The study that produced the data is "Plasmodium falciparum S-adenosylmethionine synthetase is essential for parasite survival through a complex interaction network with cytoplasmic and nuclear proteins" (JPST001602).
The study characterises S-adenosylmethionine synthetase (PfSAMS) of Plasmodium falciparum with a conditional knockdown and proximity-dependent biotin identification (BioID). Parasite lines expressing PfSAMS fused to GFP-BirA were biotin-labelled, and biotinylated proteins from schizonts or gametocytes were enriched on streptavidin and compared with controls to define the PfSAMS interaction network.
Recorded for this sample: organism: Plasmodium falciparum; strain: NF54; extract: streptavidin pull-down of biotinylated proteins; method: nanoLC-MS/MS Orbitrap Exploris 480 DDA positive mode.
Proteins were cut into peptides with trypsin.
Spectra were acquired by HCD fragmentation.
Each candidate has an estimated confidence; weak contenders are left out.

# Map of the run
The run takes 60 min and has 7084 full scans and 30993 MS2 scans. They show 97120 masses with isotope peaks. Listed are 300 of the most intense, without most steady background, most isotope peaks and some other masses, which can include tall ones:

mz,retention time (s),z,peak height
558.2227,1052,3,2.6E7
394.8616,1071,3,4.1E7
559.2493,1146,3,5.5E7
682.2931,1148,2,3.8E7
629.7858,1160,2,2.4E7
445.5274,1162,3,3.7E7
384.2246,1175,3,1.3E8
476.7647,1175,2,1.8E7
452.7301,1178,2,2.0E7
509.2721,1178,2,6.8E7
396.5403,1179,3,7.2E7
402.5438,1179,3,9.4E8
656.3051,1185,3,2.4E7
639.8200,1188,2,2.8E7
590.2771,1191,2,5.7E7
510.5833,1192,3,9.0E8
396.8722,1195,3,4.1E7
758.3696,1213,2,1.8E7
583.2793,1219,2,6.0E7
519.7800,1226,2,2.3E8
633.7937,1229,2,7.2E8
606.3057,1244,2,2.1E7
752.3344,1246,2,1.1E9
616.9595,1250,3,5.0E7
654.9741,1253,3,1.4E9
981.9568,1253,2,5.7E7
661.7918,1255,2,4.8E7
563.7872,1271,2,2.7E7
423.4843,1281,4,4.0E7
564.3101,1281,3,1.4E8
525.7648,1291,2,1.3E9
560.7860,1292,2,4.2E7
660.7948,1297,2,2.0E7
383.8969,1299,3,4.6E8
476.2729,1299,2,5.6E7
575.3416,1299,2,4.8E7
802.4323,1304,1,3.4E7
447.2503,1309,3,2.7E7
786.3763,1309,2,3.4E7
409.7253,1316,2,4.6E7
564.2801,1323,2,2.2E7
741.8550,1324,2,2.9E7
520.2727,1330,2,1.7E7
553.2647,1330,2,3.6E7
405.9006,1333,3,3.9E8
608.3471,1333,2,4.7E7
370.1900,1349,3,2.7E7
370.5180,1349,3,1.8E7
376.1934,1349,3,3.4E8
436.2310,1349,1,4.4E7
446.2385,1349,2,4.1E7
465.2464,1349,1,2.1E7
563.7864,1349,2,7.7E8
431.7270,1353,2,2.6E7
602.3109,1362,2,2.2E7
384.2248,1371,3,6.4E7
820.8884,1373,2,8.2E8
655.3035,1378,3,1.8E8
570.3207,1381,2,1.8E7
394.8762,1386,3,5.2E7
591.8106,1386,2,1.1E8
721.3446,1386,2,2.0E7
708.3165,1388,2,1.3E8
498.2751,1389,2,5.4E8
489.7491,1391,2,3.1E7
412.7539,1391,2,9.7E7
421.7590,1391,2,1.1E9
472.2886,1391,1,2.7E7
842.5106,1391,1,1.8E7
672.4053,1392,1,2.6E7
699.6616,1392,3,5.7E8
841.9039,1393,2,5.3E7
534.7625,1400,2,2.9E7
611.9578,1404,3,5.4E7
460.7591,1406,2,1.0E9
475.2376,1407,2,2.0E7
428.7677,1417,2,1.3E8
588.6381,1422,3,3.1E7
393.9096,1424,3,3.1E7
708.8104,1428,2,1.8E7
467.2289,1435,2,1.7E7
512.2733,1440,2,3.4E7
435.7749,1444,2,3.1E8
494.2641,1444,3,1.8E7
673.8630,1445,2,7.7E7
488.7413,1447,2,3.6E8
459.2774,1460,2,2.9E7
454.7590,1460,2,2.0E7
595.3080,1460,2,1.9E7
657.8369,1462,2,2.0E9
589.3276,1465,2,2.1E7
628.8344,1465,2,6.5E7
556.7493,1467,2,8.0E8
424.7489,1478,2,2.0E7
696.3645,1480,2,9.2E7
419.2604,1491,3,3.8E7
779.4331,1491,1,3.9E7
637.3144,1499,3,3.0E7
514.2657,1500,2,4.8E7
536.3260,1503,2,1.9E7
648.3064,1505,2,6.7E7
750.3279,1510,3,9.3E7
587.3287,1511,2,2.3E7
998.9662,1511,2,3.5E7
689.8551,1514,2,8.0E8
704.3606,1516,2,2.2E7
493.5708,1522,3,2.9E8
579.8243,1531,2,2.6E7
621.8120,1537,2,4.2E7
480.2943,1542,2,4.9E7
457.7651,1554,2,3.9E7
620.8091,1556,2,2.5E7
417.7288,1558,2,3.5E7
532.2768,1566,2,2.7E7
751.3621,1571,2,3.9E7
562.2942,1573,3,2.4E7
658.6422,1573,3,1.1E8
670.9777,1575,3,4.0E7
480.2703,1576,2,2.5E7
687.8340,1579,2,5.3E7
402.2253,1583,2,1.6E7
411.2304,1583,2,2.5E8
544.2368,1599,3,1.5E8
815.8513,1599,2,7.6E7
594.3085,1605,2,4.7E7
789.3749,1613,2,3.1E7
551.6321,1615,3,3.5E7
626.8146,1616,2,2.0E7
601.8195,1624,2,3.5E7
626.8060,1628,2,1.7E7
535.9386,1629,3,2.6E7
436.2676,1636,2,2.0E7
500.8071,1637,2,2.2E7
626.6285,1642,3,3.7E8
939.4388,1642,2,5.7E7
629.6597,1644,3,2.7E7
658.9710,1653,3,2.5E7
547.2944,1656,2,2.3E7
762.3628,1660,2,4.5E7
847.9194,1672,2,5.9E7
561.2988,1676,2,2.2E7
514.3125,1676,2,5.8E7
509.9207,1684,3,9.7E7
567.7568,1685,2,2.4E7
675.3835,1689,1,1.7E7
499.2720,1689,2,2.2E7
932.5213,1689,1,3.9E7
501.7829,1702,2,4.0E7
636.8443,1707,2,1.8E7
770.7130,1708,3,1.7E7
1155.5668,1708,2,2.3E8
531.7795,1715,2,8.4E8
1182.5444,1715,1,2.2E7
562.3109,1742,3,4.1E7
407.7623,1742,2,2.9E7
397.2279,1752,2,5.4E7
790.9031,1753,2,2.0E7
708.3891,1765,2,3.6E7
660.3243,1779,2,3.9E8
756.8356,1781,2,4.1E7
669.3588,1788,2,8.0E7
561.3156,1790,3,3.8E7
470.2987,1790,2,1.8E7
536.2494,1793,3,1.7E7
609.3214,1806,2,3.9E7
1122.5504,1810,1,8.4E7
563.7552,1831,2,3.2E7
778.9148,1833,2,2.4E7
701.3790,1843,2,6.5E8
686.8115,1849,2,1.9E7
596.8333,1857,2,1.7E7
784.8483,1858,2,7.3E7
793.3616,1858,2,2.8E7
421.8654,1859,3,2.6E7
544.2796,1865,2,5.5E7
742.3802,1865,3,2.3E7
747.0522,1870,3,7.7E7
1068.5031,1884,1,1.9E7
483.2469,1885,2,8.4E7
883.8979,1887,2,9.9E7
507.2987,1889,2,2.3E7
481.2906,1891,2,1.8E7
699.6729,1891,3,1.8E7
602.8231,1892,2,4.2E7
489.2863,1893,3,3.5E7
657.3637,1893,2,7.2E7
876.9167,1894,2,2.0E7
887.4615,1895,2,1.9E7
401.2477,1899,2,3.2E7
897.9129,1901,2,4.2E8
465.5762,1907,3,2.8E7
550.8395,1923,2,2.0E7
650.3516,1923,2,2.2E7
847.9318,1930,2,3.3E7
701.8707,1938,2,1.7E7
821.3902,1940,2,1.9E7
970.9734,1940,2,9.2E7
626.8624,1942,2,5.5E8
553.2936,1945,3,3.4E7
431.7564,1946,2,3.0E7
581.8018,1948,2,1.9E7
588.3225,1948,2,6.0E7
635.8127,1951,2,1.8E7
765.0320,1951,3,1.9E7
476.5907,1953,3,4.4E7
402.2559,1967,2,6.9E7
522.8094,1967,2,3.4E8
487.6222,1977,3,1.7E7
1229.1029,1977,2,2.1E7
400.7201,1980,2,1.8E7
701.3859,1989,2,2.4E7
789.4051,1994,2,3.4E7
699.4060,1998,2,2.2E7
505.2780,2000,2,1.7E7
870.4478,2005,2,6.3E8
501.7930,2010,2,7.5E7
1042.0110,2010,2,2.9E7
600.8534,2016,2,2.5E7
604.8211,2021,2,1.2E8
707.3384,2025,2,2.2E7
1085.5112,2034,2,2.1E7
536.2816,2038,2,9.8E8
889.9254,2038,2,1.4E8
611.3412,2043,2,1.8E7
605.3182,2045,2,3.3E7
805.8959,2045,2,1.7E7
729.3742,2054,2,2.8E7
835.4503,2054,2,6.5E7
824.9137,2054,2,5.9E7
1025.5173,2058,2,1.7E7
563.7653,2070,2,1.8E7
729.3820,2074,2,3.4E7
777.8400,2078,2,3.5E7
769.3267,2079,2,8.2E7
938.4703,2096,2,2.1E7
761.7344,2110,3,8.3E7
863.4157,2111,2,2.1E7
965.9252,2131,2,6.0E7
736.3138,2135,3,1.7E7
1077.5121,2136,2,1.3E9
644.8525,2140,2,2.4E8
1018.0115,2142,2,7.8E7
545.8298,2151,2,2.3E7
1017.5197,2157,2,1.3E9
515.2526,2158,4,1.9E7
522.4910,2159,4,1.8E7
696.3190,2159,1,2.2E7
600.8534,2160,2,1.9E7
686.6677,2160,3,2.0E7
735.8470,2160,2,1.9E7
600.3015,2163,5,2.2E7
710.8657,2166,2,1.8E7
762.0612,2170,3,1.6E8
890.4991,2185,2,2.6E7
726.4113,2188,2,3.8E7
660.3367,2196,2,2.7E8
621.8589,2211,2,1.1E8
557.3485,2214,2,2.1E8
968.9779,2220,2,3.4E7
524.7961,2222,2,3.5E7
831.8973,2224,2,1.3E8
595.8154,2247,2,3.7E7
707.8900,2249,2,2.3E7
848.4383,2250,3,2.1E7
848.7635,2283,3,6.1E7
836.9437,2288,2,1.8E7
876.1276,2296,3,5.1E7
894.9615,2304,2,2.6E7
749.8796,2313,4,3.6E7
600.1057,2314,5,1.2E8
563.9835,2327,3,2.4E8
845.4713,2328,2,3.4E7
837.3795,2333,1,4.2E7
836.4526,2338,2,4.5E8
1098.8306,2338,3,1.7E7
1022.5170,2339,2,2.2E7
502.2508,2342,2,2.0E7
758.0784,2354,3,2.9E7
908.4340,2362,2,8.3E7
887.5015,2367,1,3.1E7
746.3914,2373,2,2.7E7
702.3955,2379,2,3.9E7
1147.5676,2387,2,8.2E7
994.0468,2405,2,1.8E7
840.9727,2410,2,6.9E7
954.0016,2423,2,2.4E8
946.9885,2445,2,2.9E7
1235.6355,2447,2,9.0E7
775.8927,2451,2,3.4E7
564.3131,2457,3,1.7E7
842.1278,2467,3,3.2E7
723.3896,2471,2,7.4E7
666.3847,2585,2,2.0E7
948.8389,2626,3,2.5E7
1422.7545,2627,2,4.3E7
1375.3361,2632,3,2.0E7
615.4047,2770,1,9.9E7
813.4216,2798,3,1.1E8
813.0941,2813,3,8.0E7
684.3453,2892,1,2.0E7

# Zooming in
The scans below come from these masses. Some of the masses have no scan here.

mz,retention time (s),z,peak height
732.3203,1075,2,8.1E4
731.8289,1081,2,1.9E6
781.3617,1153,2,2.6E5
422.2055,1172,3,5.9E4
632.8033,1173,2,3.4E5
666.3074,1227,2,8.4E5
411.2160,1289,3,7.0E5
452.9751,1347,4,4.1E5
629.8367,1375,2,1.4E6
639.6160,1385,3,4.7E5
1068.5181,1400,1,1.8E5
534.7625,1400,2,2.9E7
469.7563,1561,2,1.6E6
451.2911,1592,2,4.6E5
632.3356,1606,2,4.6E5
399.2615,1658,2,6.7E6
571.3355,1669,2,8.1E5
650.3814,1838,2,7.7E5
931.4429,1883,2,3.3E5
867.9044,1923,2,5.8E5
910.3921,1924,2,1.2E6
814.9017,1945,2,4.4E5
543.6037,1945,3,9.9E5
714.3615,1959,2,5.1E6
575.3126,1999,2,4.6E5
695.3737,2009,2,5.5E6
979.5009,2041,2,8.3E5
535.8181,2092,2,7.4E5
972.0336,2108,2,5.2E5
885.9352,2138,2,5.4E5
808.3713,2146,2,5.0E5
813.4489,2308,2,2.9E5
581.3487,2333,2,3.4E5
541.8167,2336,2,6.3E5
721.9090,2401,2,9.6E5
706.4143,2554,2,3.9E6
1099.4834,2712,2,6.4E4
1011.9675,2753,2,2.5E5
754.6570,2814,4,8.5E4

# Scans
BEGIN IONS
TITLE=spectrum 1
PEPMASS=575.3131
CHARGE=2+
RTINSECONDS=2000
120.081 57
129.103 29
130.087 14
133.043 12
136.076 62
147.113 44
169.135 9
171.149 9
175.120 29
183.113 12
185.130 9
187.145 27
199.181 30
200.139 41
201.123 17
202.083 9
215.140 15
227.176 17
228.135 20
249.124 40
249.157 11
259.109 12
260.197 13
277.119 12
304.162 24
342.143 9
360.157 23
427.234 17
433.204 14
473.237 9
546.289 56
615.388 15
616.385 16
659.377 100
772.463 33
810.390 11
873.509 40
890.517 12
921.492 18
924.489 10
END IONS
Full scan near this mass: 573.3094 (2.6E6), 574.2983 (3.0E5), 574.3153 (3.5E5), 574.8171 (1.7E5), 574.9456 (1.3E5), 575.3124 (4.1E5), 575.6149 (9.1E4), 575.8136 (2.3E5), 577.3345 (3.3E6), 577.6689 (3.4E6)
Best candidate: EFTIILEER (near certain, 99%)
Annotated peaks: 659.377: y5 | 120.081: imm. F | 546.289: y4 | 249.124: a2 | 873.509: y7 | 772.463: y6 | 199.181: int II-CO | 175.120: y1 | 187.145: int TI-CO | 304.162: y2 | 360.157: b3-H2O | 227.176: int II | 215.140: int TI | 433.204: y3 | 277.119: b2 | 259.109: b2-H2O | 473.237: b4-H2O

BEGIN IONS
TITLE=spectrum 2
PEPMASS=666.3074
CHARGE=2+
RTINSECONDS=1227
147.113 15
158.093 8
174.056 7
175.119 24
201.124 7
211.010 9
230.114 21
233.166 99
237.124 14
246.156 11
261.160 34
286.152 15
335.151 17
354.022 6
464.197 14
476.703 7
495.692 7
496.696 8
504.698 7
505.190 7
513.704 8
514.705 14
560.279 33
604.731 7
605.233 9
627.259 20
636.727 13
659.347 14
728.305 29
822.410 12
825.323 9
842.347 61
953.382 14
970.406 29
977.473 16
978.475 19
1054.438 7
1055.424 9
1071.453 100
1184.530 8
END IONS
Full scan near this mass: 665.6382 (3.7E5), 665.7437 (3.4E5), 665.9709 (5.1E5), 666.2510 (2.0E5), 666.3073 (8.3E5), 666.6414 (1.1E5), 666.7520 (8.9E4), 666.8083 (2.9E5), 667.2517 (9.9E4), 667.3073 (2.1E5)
Best candidate: FITQNTYEC[Carbamidomethyl]R (near certain, 99%)
Annotated peaks: 1071.453: y8 | 233.166: a2 | 842.347: y6 | 261.160: b2 | 970.406: y7 | 728.305: y5 | 175.119: y1 | 230.114: int TQ | 627.259: y4 | 335.151: y2 | 953.382: y7-NH3 | 464.197: y3 | 825.323: y6-NH3 | 158.093: y1-NH3 | 1184.530: y9 | 476.703: y7-H2O 2+

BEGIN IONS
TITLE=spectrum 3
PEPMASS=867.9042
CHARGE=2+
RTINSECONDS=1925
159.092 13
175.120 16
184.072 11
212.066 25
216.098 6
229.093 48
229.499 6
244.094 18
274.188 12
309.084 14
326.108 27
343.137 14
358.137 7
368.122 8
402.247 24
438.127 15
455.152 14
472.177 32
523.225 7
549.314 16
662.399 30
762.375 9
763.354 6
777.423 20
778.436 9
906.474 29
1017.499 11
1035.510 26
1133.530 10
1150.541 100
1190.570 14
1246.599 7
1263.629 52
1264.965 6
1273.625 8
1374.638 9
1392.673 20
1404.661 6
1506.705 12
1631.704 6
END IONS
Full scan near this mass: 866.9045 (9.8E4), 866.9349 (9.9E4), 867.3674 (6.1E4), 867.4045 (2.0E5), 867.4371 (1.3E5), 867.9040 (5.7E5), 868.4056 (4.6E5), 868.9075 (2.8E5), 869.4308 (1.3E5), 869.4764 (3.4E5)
Best candidate: NNNEIDEEDLFGAVR (near certain, 99%)
Annotated peaks: 1150.541: y10 | 1263.629: y11 | 229.093: b2 | 472.177: b4 | 662.399: y6 | 906.474: y8 | 326.108: b3-NH3 | 1035.510: y9 | 212.066: b2-NH3 | 402.247: y4 | 1392.673: y12 | 777.423: y7 | 244.094: int NE | 175.120: y1 | 549.314: y5 | 455.152: b4-NH3 | 343.137: b3 | 274.188: y2 | 1506.705: y13 | 1017.499: y9-H2O | 1133.530: y10-NH3 | 1374.638: y12-H2O | 1246.599: y11-NH3 | 358.137: int NNE | 216.098: int NE-CO

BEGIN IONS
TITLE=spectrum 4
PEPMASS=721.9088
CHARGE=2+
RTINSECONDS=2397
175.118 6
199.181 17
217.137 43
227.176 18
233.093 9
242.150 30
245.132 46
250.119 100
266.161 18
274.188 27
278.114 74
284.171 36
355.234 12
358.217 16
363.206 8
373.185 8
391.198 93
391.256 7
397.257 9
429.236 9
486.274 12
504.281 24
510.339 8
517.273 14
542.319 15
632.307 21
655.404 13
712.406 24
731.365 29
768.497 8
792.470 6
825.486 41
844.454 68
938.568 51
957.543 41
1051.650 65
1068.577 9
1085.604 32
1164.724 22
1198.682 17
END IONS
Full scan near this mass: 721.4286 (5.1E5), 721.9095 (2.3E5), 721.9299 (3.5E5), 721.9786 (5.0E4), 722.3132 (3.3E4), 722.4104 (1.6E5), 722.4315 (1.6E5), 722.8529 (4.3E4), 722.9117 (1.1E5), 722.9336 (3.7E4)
Best candidate: MLLQILVDQDVR (near certain, 99%)
Annotated peaks: 844.454: y7 | 245.132: b2 | 217.137: a2 | 957.543: y8 | 1085.604: y9 | 731.365: y6 | 274.188: y2 | 632.307: y5 | 1198.682: y10 | 358.217: b3 | 517.273: y4 | 355.234: int LLQ | 486.274: b4 | 1068.577: y9-NH3 | 175.118: y1
Probably mixed in: NYIIILSDIIHK (2+), giving 278.114: b2 | 284.171: y2 | 391.198: b3 | 397.257: y3 | 504.281: b4 | 510.339: y4 | 825.486: y7 | 938.568: y8 | 1051.650: y9

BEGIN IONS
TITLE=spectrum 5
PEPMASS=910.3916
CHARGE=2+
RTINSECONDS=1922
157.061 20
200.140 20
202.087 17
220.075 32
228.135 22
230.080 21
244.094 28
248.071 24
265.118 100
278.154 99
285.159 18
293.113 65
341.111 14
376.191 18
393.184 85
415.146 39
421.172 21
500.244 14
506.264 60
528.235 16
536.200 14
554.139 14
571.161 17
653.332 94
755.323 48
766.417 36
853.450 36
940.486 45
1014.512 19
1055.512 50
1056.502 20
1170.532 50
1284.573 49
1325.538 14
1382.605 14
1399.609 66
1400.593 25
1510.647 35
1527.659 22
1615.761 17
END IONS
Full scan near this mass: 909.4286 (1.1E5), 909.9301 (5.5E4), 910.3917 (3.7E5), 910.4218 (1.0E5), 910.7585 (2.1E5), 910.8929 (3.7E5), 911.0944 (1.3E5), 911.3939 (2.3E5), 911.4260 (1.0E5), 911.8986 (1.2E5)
Best candidate: YEQDNDDSSLFLDMK (near certain, 99%)
Annotated peaks: 265.118: a2 | 278.154: y2 | 653.332: y5 | 393.184: y3 | 1399.609: y12 | 293.113: b2 | 506.264: y4 | 1170.532: y10 | 1055.512: y9 | 1284.573: y11 | 755.323: y13-H2O 2+ | 940.486: y8 | 853.450: y7 | 766.417: y6 | 1510.647: y13-NH3 | 244.094: int QD | 1527.659: y13 | 230.080: int DN | 421.172: b3 | 536.200: b4

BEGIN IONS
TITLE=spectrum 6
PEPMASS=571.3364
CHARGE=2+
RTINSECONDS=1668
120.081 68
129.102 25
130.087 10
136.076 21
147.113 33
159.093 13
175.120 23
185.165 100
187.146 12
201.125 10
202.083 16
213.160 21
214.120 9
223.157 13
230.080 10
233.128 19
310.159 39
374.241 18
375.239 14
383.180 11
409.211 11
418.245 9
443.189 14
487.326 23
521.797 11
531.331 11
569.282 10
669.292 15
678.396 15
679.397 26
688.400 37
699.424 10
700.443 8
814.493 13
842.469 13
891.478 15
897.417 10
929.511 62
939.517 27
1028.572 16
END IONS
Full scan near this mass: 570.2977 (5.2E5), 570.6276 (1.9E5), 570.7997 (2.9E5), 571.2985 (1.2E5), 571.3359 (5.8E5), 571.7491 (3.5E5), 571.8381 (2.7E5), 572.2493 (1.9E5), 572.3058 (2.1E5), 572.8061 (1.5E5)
Best candidate: LVDNNVLNIK (near certain, 99%)
Annotated peaks: 185.165: a2 | 929.511: y8 | 147.113: y1 | 129.102: y1-H2O | 487.326: y4 | 213.160: b2 | 374.241: y3 | 1028.572: y9 | 443.189: int VDNN | 814.493: y7 | 130.087: y1-NH3 | 700.443: y6

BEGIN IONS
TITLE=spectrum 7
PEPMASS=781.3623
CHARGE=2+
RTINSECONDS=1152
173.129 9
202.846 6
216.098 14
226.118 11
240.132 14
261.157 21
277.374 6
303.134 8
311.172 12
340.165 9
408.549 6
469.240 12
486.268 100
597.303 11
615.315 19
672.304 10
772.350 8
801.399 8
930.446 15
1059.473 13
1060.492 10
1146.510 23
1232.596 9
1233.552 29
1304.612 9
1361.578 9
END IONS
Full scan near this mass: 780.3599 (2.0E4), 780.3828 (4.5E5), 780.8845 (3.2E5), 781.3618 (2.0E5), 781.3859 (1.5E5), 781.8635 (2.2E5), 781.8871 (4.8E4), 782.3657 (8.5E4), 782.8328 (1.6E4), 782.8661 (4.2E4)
Best candidate: ISQSSEEWEPQNK (near certain, 99%)
Annotated peaks: 486.268: y4 | 1233.552: y10 | 1146.510: y9 | 261.157: y2 | 615.315: y5 | 930.446: y7 | 216.098: int SQ | 1059.473: y8 | 469.240: y4-NH3 | 311.172: b3-H2O | 597.303: y5-H2O | 226.118: int PQ | 672.304: y11-H2O 2+ | 173.129: a2 | 340.165: int PQN | 1361.578: y11 | 772.350: precursor-H2O 2+ | 801.399: y6

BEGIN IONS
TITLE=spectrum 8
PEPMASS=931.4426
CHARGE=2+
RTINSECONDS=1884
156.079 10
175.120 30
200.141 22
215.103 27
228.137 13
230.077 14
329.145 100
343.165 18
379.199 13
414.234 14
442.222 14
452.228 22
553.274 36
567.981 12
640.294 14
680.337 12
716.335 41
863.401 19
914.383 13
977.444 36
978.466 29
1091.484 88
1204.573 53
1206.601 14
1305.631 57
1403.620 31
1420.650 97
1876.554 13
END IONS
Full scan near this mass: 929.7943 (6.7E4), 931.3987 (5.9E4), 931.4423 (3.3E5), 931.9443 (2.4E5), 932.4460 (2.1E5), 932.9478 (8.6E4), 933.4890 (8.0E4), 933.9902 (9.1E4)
Best candidate: VDNIDTLNNFYTNYR (near certain, 99%)
Annotated peaks: 329.145: b3 | 1420.650: y11 | 1091.484: y8 | 1305.631: y10 | 1204.573: y9 | 716.335: y5 | 553.274: y4 | 977.444: y7 | 1403.620: y11-NH3 | 175.120: y1 | 215.103: b2 | 452.228: y3 | 863.401: y6 | 230.077: int DN | 414.234: a4 | 442.222: b4 | 640.294: b6-H2O

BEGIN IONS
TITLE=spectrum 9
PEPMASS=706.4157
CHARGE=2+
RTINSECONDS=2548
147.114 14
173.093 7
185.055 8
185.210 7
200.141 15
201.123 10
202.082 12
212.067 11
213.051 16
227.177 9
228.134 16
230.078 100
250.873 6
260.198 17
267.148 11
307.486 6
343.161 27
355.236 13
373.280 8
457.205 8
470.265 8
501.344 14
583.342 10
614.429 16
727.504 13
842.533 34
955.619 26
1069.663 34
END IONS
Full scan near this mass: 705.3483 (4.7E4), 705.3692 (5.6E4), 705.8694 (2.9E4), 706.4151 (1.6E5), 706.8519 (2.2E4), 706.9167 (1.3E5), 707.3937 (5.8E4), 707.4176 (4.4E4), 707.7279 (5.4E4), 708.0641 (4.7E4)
Best candidate: DNLNLDLIQIIK (near certain, 99%)
Annotated peaks: 230.078: b2 | 842.533: y7 | 1069.663: y9 | 343.161: b3 | 955.619: y8 | 260.198: y2 | 614.429: y5 | 228.134: int NL | 213.051: b2-NH3 | 200.141: int NL-CO | 147.114: y1 | 501.344: y4 | 355.236: int LIQ | 727.504: y6 | 202.082: a2 | 212.067: b2-H2O | 227.177: int LI | 373.280: y3 | 470.265: int DLIQ | 457.205: b4

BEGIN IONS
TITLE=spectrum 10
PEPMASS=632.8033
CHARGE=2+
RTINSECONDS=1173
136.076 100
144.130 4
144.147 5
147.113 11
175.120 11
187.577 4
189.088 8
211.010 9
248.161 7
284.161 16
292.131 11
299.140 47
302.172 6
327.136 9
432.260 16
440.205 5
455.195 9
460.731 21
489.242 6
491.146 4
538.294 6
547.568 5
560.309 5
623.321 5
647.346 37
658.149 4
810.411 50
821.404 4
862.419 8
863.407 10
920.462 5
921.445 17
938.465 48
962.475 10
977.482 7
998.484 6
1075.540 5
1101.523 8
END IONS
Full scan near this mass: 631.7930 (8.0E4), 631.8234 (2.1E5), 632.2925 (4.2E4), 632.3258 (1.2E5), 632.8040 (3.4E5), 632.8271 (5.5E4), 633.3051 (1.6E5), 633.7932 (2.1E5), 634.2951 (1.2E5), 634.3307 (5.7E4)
Best candidate: YYQYSQGSIR (near certain, 99%)
Annotated peaks: 136.076: imm. Y | 810.411: y7 | 938.465: y8 | 299.140: a2 | 647.346: y6 | 460.731: y8-H2O 2+ | 921.445: y8-NH3 | 432.260: y4 | 292.131: int YQ | 175.120: y1 | 327.136: b2 | 455.195: b3 | 1101.523: y9 | 920.462: y8-H2O | 560.309: y5

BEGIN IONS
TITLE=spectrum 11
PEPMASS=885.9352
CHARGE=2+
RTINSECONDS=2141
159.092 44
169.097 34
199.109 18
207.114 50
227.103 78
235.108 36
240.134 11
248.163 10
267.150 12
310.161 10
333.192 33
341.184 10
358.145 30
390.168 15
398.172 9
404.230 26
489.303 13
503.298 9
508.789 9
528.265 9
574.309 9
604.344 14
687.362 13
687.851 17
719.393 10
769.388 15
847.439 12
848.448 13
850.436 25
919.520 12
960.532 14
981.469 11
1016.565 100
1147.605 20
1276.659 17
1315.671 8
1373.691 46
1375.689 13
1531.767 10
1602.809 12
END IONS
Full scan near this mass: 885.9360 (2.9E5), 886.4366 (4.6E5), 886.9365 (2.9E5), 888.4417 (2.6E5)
Best candidate: SFYPEMPSLTEIQTK (near certain, 99%)
Annotated peaks: 1016.565: y9 | 227.103: int PE | 207.114: a2 | 1373.691: y12 | 235.108: b2 | 358.145: int PEM | 1147.605: y10 | 199.109: int PE-CO | 1276.659: y11 | 390.168: int YPE | 489.303: y4 | 687.362: y12 2+ | 919.520: y8 | 719.393: y6 | 248.163: y2 | 398.172: b3 | 574.309: y10 2+ | 528.265: int PSLTE | 508.789: y9 2+

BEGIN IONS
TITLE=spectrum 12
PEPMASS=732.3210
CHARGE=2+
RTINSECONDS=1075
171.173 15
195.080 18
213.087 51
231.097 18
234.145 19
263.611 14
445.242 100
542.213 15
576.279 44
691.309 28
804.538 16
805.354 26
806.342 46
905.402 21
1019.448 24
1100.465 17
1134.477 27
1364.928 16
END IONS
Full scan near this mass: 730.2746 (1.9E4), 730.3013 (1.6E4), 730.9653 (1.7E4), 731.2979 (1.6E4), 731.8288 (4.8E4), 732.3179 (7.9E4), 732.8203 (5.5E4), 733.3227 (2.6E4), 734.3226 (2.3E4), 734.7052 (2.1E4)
Best candidate: ETVDNVN[Deamidated]DMPNSK (very likely, 90%); else ETVDN[Deamidated]VNDMPNSK (long shot, 10%)
These differ only in where the modification sits.
Annotated peaks (top candidate): 445.242: y4 | 213.087: b2-H2O | 806.342: y7 | 576.279: y5 | 691.309: y6 | 1134.477: y10 | 1019.448: y9 | 905.402: y8 | 234.145: y2 | 231.097: b2 | 542.213: b5-NH3

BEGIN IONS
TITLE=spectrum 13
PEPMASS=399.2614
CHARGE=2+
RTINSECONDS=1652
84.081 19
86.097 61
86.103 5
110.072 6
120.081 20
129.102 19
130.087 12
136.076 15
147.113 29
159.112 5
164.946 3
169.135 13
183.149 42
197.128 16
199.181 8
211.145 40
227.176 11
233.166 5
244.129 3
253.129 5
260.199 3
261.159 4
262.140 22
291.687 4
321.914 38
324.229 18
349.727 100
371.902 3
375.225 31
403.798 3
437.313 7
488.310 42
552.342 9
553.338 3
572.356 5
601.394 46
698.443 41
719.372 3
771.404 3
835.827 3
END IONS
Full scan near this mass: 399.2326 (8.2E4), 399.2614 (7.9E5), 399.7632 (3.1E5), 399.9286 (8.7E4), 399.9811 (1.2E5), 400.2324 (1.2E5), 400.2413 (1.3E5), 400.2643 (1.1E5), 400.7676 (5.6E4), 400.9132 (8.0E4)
Best candidate: VPLILDK (near certain, 99%)
Annotated peaks: 349.727: y6 2+ | 86.097: imm. L/I | 601.394: y5 | 183.149: int PL-CO | 488.310: y4 | 698.443: y6 | 211.145: int PL | 375.225: y3 | 147.113: y1 | 262.140: y2 | 84.081: imm. K-NH3 | 129.102: y1-H2O | 324.229: int PLI | 197.128: b2 | 169.135: a2 | 130.087: y1-NH3 | 227.176: int LI | 552.342: int PLILD | 199.181: int LI-CO | 437.313: int PLIL | 244.129: y2-H2O

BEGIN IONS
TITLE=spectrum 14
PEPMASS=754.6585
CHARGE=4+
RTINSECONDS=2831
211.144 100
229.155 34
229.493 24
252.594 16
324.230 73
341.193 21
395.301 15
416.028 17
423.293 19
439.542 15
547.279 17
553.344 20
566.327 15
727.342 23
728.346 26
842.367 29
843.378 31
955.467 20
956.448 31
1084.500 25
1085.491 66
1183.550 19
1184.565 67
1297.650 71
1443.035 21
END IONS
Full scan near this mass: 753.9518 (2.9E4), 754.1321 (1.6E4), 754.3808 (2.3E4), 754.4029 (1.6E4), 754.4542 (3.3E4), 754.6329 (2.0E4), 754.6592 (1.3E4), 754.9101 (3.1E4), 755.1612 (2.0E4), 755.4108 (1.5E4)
Best candidate: not identified

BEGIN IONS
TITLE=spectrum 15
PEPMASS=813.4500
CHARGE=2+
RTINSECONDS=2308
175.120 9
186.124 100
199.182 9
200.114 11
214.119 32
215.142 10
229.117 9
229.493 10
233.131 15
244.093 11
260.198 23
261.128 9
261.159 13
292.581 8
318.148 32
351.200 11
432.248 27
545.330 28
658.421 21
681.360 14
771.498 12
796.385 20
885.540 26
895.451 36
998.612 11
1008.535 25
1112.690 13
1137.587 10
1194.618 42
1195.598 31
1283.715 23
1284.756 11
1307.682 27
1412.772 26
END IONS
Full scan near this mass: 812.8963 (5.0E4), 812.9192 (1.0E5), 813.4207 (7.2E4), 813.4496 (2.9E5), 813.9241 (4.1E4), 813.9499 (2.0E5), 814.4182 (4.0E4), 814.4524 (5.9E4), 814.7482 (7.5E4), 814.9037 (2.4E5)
Best candidate: NVEGNNLNLLLGDLK (near certain, 99%)
Annotated peaks: 186.124: a2 | 214.119: b2 | 545.330: y5 | 432.248: y4 | 885.540: y8 | 1412.772: y13 | 1283.715: y12 | 260.198: y2 | 658.421: y6 | 771.498: y7 | 998.612: y9 | 229.117: int VE

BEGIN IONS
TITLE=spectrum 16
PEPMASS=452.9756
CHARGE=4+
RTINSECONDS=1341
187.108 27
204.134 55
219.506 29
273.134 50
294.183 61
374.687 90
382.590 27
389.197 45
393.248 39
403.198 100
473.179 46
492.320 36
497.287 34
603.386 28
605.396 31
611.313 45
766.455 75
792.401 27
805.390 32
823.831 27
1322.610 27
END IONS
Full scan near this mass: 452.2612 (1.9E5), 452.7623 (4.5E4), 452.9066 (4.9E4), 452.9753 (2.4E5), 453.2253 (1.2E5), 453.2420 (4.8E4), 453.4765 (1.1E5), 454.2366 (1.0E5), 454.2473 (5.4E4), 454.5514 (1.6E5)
Best candidate: TPC[Carbamidomethyl]NVEDNHHIVVFK (very likely, 90%)
Annotated peaks: 294.183: y2 | 473.179: b4 | 393.248: y3 | 492.320: y4 | 497.287: y8 2+ | 605.396: y5

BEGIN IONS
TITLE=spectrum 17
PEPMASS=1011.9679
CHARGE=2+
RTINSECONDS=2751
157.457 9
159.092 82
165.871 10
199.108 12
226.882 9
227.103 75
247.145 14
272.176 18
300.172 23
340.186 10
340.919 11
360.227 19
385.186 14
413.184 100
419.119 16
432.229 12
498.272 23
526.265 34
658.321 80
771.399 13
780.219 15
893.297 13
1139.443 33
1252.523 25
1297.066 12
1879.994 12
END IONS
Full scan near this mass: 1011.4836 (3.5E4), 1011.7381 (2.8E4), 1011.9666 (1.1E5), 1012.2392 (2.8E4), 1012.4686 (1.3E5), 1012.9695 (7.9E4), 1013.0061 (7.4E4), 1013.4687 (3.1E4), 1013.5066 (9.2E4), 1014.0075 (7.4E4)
Best candidate: VFIMDDC[Carbamidomethyl]EEIIPEWLN (very likely, 90%)
Annotated peaks: 413.184: int PEW | 159.092: imm. W | 658.321: y5 | 227.103: int PE | 526.265: int IPEW | 1139.443: b9 | 1252.523: b10 | 300.172: int WL | 360.227: b3 | 272.176: int WL-CO | 247.145: b2 | 771.399: y6 | 432.229: y3 | 199.108: int PE-CO | 340.186: int IPE

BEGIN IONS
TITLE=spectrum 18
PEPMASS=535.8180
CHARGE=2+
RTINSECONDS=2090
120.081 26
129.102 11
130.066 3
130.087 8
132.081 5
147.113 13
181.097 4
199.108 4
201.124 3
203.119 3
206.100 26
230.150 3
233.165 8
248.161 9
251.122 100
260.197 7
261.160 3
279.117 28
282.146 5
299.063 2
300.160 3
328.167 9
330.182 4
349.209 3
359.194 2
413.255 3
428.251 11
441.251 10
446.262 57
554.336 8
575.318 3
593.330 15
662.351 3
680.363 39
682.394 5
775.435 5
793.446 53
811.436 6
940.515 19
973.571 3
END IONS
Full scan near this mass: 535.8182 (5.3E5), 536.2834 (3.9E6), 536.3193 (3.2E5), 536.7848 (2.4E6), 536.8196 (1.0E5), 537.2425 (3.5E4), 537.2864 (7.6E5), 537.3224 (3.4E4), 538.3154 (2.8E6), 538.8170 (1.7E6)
Best candidate: GAQALIEQIK (likely, 65%)
Annotated peaks: 147.113: y1 | 129.102: y1-H2O | 441.251: b5 | 328.167: b4 | 130.087: y1-NH3 | 554.336: b6 | 260.197: y2 | 811.436: b8 | 413.255: a5
Probably mixed in: MFLSFPTTK (2+), giving 248.161: y2 | 279.117: b2 | 349.209: y3 | 446.262: y4 | 593.330: y5 | 680.363: y6

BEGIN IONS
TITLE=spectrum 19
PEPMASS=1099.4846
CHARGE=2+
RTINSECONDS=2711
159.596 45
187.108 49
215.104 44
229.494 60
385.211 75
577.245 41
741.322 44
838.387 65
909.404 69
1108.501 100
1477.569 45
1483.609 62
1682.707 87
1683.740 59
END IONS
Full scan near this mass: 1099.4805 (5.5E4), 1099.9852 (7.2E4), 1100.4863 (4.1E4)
Best candidate: DVLGMAQDEMAQAFEDWNK (very likely, 90%)
Annotated peaks: 1108.501: y9 | 1682.707: y14 | 385.211: b4 | 909.404: y7 | 838.387: y6 | 1483.609: y12 | 187.108: a2 | 215.104: b2

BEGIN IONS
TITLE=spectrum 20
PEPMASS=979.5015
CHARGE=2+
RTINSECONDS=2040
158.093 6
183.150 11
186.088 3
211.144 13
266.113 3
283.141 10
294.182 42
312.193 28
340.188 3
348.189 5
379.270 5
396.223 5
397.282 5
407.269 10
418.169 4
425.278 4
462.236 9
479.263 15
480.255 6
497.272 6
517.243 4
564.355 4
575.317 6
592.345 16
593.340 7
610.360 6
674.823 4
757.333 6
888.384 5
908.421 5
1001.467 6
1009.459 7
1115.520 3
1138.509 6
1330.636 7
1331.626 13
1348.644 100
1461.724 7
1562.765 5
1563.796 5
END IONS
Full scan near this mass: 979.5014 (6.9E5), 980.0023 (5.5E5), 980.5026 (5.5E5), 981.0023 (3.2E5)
Best candidate: NAPLTIPIETSNDMINSK (near certain, 99%)
Annotated peaks: 1348.644: y12 | 294.182: int PLT-H2O | 312.193: int PLT | 592.345: b6-H2O | 479.263: b5-H2O | 1331.626: y12-NH3 | 211.144: int PL | 183.150: int PL-CO | 283.141: b3 | 1330.636: y12-H2O | 593.340: b6-NH3 | 1461.724: y13 | 1009.459: y9 | 480.255: b5-NH3 | 610.360: b6 | 158.093: a2 | 497.272: b5 | 1138.509: y10 | 908.421: y8 | 1562.765: y14 | 396.223: b4 | 348.189: y3 | 425.278: int PLTI | 674.823: y12 2+ | 340.188: int PIE | 186.088: b2 | 266.113: b3-NH3

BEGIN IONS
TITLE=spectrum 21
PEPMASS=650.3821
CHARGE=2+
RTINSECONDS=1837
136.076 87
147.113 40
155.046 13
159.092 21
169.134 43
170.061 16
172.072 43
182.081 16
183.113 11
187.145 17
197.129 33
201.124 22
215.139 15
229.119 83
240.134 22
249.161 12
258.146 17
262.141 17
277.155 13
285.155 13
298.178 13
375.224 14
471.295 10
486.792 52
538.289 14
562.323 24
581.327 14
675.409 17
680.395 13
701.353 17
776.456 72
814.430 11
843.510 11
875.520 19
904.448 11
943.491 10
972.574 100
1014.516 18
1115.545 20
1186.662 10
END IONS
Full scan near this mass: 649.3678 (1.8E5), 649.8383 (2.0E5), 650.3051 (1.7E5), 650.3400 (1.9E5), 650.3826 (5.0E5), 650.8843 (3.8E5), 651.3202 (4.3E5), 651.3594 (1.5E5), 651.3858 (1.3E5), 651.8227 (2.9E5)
Best candidate: IDVPVTLSTVQK (near certain, 99%)
Annotated peaks: 972.574: y9 | 229.119: b2 | 776.456: y7 | 486.792: y9 2+ | 169.134: int VP-CO | 147.113: y1 | 197.129: int VP | 562.323: y5 | 201.124: a2 | 875.520: y8 | 675.409: y6 | 258.146: y2-NH3 | 187.145: int TL-CO | 215.139: int TL | 298.178: int PVT | 1186.662: y11

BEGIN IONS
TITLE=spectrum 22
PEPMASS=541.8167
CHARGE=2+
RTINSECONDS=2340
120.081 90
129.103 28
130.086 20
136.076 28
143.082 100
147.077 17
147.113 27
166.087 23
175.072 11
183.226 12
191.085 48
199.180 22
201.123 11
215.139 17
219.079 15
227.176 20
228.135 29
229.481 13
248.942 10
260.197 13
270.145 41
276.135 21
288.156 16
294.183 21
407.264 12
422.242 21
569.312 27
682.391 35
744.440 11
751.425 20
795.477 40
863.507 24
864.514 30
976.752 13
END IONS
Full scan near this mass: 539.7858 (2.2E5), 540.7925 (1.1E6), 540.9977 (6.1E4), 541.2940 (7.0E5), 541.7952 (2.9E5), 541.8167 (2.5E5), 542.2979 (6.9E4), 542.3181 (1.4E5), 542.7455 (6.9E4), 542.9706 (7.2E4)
Best candidate: SSILLFQFK (near certain, 99%)
Annotated peaks: 120.081: imm. F | 270.145: b3-H2O | 795.477: y6 | 682.391: y5 | 129.103: y1-H2O | 569.312: y4 | 147.113: y1 | 199.180: int IL-CO | 294.183: y2 | 276.135: int FQ | 422.242: y3 | 227.176: int IL | 130.086: y1-NH3 | 147.077: a2 | 288.156: b3 | 175.072: b2 | 201.123: int SI

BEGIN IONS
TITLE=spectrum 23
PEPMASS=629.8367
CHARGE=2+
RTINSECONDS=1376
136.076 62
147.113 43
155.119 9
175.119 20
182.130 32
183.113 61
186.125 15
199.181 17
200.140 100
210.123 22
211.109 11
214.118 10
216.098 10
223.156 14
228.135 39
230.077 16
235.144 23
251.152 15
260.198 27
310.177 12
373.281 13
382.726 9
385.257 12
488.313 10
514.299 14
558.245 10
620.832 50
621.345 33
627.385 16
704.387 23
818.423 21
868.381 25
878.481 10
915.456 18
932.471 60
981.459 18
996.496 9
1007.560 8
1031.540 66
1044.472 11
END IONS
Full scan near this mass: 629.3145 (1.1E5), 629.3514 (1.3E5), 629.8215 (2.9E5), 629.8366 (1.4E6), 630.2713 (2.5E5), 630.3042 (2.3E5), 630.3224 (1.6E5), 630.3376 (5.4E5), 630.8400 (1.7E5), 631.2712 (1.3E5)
Best candidate: QVVNNSEDILK (near certain, 99%)
Annotated peaks: 200.140: a2 | 1031.540: y9 | 932.471: y8 | 620.832: precursor-H2O 2+ | 147.113: y1 | 228.135: b2 | 260.198: y2 | 868.381: b8-H2O | 704.387: y6 | 210.123: b2-H2O | 818.423: y7 | 981.459: b9-H2O | 186.125: int VN-CO | 373.281: y3 | 310.177: b3-NH3 | 211.109: b2-NH3 | 488.313: y4 | 214.118: int VN

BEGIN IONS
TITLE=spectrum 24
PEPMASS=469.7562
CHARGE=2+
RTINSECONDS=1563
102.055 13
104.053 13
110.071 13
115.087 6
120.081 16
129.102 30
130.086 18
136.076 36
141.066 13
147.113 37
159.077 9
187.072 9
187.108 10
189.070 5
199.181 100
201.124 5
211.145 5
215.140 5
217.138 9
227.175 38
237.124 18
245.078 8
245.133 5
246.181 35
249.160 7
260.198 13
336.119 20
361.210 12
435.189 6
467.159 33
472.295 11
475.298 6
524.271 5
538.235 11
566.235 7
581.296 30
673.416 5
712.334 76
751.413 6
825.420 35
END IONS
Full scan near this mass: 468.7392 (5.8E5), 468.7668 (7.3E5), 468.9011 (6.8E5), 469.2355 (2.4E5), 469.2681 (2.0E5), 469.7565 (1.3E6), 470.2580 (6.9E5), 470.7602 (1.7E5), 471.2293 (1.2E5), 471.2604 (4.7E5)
Best candidate: ILMGYDVK (very likely, 90%)
Annotated peaks: 199.181: a2 | 712.334: y6 | 227.175: b2 | 147.113: y1 | 136.076: imm. Y | 825.420: y7 | 246.181: y2 | 467.159: int MGYD | 581.296: y5 | 129.102: y1-H2O | 336.119: int GYD | 130.086: y1-NH3 | 104.053: imm. M | 361.210: y3 | 217.138: int LM-CO | 435.189: int GYDV | 524.271: y4 | 245.133: int LM | 189.070: int MG

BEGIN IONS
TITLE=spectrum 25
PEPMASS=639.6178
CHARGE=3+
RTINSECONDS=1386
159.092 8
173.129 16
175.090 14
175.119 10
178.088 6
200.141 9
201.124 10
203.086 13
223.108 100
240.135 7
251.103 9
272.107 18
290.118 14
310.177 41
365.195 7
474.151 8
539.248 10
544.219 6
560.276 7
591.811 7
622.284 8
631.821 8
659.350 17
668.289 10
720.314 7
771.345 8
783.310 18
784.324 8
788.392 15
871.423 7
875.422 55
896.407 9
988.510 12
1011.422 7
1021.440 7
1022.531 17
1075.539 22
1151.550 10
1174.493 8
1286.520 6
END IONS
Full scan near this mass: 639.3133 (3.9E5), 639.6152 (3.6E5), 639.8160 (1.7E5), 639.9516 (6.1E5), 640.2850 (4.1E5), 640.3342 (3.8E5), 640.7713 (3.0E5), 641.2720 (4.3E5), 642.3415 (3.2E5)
Best candidate: SYNIHQYDIDENDYK (near certain, 99%)
Annotated peaks: 223.108: a2 | 310.177: y2 | 783.310: y6 | 668.289: y5 | 539.248: y4 | 896.407: y7 | 251.103: b2 | 474.151: int DEND | 1174.493: y9 | 1021.440: b8 | 365.195: int NIH | 1011.422: y8 | 720.314: y11 2+ | 544.219: int HQYD
Probably mixed in: MASISEADNAIR (2+), giving 175.119: y1 | 203.086: b2 | 290.118: b3 | 659.350: y6 | 788.392: y7 | 875.422: y8 | 988.510: y9 | 1075.539: y10

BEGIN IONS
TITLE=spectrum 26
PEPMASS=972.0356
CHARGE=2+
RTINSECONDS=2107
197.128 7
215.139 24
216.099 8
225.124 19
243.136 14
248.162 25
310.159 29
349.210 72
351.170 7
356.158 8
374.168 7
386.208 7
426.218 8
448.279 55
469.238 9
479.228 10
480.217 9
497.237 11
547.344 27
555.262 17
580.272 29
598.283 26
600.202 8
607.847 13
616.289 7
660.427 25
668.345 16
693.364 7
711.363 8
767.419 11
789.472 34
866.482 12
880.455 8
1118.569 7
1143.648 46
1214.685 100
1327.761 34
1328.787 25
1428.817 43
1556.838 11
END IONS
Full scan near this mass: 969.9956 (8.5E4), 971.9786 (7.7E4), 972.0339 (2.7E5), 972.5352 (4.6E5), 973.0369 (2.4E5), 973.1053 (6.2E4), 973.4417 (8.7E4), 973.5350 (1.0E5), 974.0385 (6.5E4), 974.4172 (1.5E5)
Best candidate: ELGSQTIAK[Biotin]ELVVTTK (very likely, 90%)
Annotated peaks: 1214.685: y9 | 349.210: y3 | 448.279: y4 | 1143.648: y8 | 1428.817: y11 | 789.472: y7 | 1327.761: y10 | 547.344: y5 | 598.283: b6-H2O | 660.427: y6 | 248.162: y2 | 215.139: a2 | 225.124: b2-H2O | 555.262: int AK[Biotin]E | 668.345: int IAK[Biotin]E | 243.136: b2 | 607.847: y9 2+ | 497.237: b5-H2O | 216.099: int SQ | 711.363: b7-H2O | 426.218: int AK[Biotin] | 374.168: int GSQT | 386.208: int LGSQ | 616.289: b6

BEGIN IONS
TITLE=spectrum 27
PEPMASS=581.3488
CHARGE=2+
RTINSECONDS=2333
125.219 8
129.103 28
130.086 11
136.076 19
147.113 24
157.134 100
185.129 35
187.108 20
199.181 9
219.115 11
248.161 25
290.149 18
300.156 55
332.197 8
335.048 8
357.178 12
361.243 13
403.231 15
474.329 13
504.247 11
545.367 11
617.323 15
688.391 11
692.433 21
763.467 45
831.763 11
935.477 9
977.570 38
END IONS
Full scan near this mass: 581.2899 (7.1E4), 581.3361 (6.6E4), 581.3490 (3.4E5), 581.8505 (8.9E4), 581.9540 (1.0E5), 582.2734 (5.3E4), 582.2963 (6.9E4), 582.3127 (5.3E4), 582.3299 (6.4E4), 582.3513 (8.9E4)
Best candidate: ALDVAFALITK (near certain, 99%)
Annotated peaks: 157.134: a2 | 300.156: b3 | 763.467: y7 | 977.570: y9 | 185.129: b2 | 129.103: y1-H2O | 248.161: y2 | 147.113: y1 | 692.433: y6 | 290.149: int AFA | 474.329: y4 | 361.243: y3 | 219.115: int AF | 545.367: y5 | 130.086: y1-NH3 | 332.197: int FAL

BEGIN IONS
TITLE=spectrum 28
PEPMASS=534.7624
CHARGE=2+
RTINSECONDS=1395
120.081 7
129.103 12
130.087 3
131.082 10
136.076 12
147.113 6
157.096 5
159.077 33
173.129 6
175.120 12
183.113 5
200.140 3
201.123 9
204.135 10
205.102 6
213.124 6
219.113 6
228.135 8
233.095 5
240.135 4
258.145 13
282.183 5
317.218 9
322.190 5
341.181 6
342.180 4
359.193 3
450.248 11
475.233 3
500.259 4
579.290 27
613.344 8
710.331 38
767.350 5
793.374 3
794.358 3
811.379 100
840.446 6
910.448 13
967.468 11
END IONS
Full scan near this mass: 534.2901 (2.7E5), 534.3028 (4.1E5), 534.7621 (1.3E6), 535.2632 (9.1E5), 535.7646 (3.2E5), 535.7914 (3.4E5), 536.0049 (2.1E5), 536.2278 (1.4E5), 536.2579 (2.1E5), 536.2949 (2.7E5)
Best candidate: TGVTMEQFR (near certain, 99%)
Annotated peaks: 811.379: y6 | 710.331: y5 | 159.077: b2 | 579.290: y4 | 258.145: b3 | 910.448: y7 | 129.103: int GV-CO | 175.120: y1 | 967.468: y8 | 450.248: y3 | 131.082: a2 | 201.123: int VT | 120.081: imm. F | 173.129: int VT-CO | 205.102: int TM-CO | 341.181: b4-H2O | 157.096: int GV | 322.190: y2 | 233.095: int TM | 183.113: int VT-H2O | 240.135: b3-H2O | 359.193: b4 | 793.374: y6-H2O | 794.358: y6-NH3 | 475.233: y8-H2O 2+

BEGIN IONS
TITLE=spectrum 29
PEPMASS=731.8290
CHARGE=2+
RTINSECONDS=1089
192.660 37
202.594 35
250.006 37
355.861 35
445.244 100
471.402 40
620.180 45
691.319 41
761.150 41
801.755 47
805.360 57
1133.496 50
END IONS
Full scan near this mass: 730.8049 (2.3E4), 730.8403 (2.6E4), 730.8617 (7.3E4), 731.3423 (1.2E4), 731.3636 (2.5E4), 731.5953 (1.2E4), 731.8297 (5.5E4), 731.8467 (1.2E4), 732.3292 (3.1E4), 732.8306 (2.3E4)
Against scan 12, this peptide measures about 0.98 Da lighter. Recurring here: that scan's y4 and y6. Shifted by that mass: scan 12's y7 to 805.360, y10 to 1133.496.
Best candidate: ETVDNVNDMPNSK (very likely, 90%)
Annotated peaks: 445.244: y4 | 805.360: y7 | 1133.496: y10 | 691.319: y6

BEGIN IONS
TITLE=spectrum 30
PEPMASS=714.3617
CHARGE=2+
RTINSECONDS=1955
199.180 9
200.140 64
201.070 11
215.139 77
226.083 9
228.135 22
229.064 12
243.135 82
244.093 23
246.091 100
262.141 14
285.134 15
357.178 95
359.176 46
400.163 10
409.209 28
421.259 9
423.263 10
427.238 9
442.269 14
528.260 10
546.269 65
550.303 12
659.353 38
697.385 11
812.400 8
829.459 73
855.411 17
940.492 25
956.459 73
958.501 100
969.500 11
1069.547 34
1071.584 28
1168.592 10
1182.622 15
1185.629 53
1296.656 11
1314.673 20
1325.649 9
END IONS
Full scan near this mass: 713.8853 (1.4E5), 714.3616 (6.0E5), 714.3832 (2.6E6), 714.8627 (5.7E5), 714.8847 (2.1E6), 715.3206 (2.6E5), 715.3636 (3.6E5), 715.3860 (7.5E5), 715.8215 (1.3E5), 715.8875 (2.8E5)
Best candidate: MNLITSSEEYLK (near certain, 99%)
Annotated peaks: 246.091: b2 | 956.459: y8 | 359.176: b3 | 1069.547: y9 | 855.411: y7 | 1182.622: y10 | 442.269: int NLIT | 229.064: b2-NH3 | 1296.656: y11 | 423.263: y3
Probably mixed in: IENIEGIIHFDK (2+), giving 243.135: b2 | 262.141: y2 | 357.178: b3 | 409.209: y3 | 546.269: y4 | 659.353: y5 | 829.459: y7 | 958.501: y8 | 1071.584: y9 | 1185.629: y10 | 1314.673: y11

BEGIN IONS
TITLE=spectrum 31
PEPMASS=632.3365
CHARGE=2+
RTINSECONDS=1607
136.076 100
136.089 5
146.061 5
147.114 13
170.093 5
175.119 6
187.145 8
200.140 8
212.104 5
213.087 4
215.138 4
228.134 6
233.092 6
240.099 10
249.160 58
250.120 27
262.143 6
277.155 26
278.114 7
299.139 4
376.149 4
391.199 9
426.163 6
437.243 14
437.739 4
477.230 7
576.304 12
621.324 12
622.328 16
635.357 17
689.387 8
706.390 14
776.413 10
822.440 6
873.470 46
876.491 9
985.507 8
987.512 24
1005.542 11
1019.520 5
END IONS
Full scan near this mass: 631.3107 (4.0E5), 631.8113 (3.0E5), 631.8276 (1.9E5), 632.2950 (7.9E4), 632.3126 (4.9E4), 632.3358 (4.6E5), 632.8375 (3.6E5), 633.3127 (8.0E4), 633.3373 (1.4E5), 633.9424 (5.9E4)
Best candidate: YLNPSLSNLDK (near certain, 99%)
Annotated peaks: 136.076: imm. Y | 249.160: a2 | 873.470: y8 | 277.155: b2 | 987.512: y9 | 437.243: y8 2+ | 147.114: y1 | 576.304: y5 | 776.413: y7 | 391.199: b3 | 689.387: y6 | 200.140: int LN-CO | 985.507: b9-NH3 | 228.134: int LN | 262.143: y2 | 212.104: int NP | 299.139: int NPS

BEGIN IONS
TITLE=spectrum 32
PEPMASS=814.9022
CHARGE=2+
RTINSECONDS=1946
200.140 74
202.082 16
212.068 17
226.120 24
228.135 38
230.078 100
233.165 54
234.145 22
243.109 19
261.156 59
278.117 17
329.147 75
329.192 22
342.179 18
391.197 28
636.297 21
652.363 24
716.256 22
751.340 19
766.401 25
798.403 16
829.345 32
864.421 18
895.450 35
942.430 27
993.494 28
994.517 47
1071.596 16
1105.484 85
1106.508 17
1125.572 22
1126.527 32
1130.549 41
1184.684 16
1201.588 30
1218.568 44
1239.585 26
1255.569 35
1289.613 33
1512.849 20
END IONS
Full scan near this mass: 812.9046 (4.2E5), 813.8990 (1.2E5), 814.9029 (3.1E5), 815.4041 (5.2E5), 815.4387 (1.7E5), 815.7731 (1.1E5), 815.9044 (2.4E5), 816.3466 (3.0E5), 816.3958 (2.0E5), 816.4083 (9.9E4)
Best candidate: DNVVAHDIFDEINK (near certain, 99%)
Annotated peaks: 230.078: b2 | 329.147: b3 | 261.156: y2 | 1130.549: y9 | 1255.569: b11 | 1126.527: b10 | 1201.588: y10 | 993.494: y8 | 751.340: b7 | 864.421: b8 | 212.068: b2-H2O | 202.082: a2

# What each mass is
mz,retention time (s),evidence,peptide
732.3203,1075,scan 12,ETVDNVN[Deamidated]DMPNSK (site uncertain)
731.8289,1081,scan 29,ETVDNVNDMPNSK
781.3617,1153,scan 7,ISQSSEEWEPQNK
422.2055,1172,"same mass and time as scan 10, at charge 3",YYQYSQGSIR
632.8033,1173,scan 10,YYQYSQGSIR
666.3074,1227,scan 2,FITQNTYEC[Carbamidomethyl]R
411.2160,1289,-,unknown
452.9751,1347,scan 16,TPC[Carbamidomethyl]NVEDNHHIVVFK
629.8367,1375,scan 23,QVVNNSEDILK
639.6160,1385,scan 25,SYNIHQYDIDENDYK
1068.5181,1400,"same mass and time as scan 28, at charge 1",TGVTMEQFR
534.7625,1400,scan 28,TGVTMEQFR
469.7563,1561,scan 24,ILMGYDVK
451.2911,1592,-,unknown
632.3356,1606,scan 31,YLNPSLSNLDK
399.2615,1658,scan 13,VPLILDK
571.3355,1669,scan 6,LVDNNVLNIK
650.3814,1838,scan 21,IDVPVTLSTVQK
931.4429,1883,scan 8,VDNIDTLNNFYTNYR
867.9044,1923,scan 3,NNNEIDEEDLFGAVR
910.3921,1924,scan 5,YEQDNDDSSLFLDMK
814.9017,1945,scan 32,DNVVAHDIFDEINK
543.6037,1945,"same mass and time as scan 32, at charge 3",DNVVAHDIFDEINK
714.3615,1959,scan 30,MNLITSSEEYLK
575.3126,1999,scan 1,EFTIILEER
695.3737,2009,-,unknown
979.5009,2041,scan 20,NAPLTIPIETSNDMINSK
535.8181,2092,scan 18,GAQALIEQIK (uncertain)
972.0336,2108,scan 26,ELGSQTIAK[Biotin]ELVVTTK
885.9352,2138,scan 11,SFYPEMPSLTEIQTK
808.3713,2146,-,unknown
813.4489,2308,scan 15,NVEGNNLNLLLGDLK
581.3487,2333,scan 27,ALDVAFALITK
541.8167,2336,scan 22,SSILLFQFK
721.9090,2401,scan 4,MLLQILVDQDVR
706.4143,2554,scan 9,DNLNLDLIQIIK
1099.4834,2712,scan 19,DVLGMAQDEMAQAFEDWNK
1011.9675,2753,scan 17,VFIMDDC[Carbamidomethyl]EEIIPEWLN
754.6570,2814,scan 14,unknown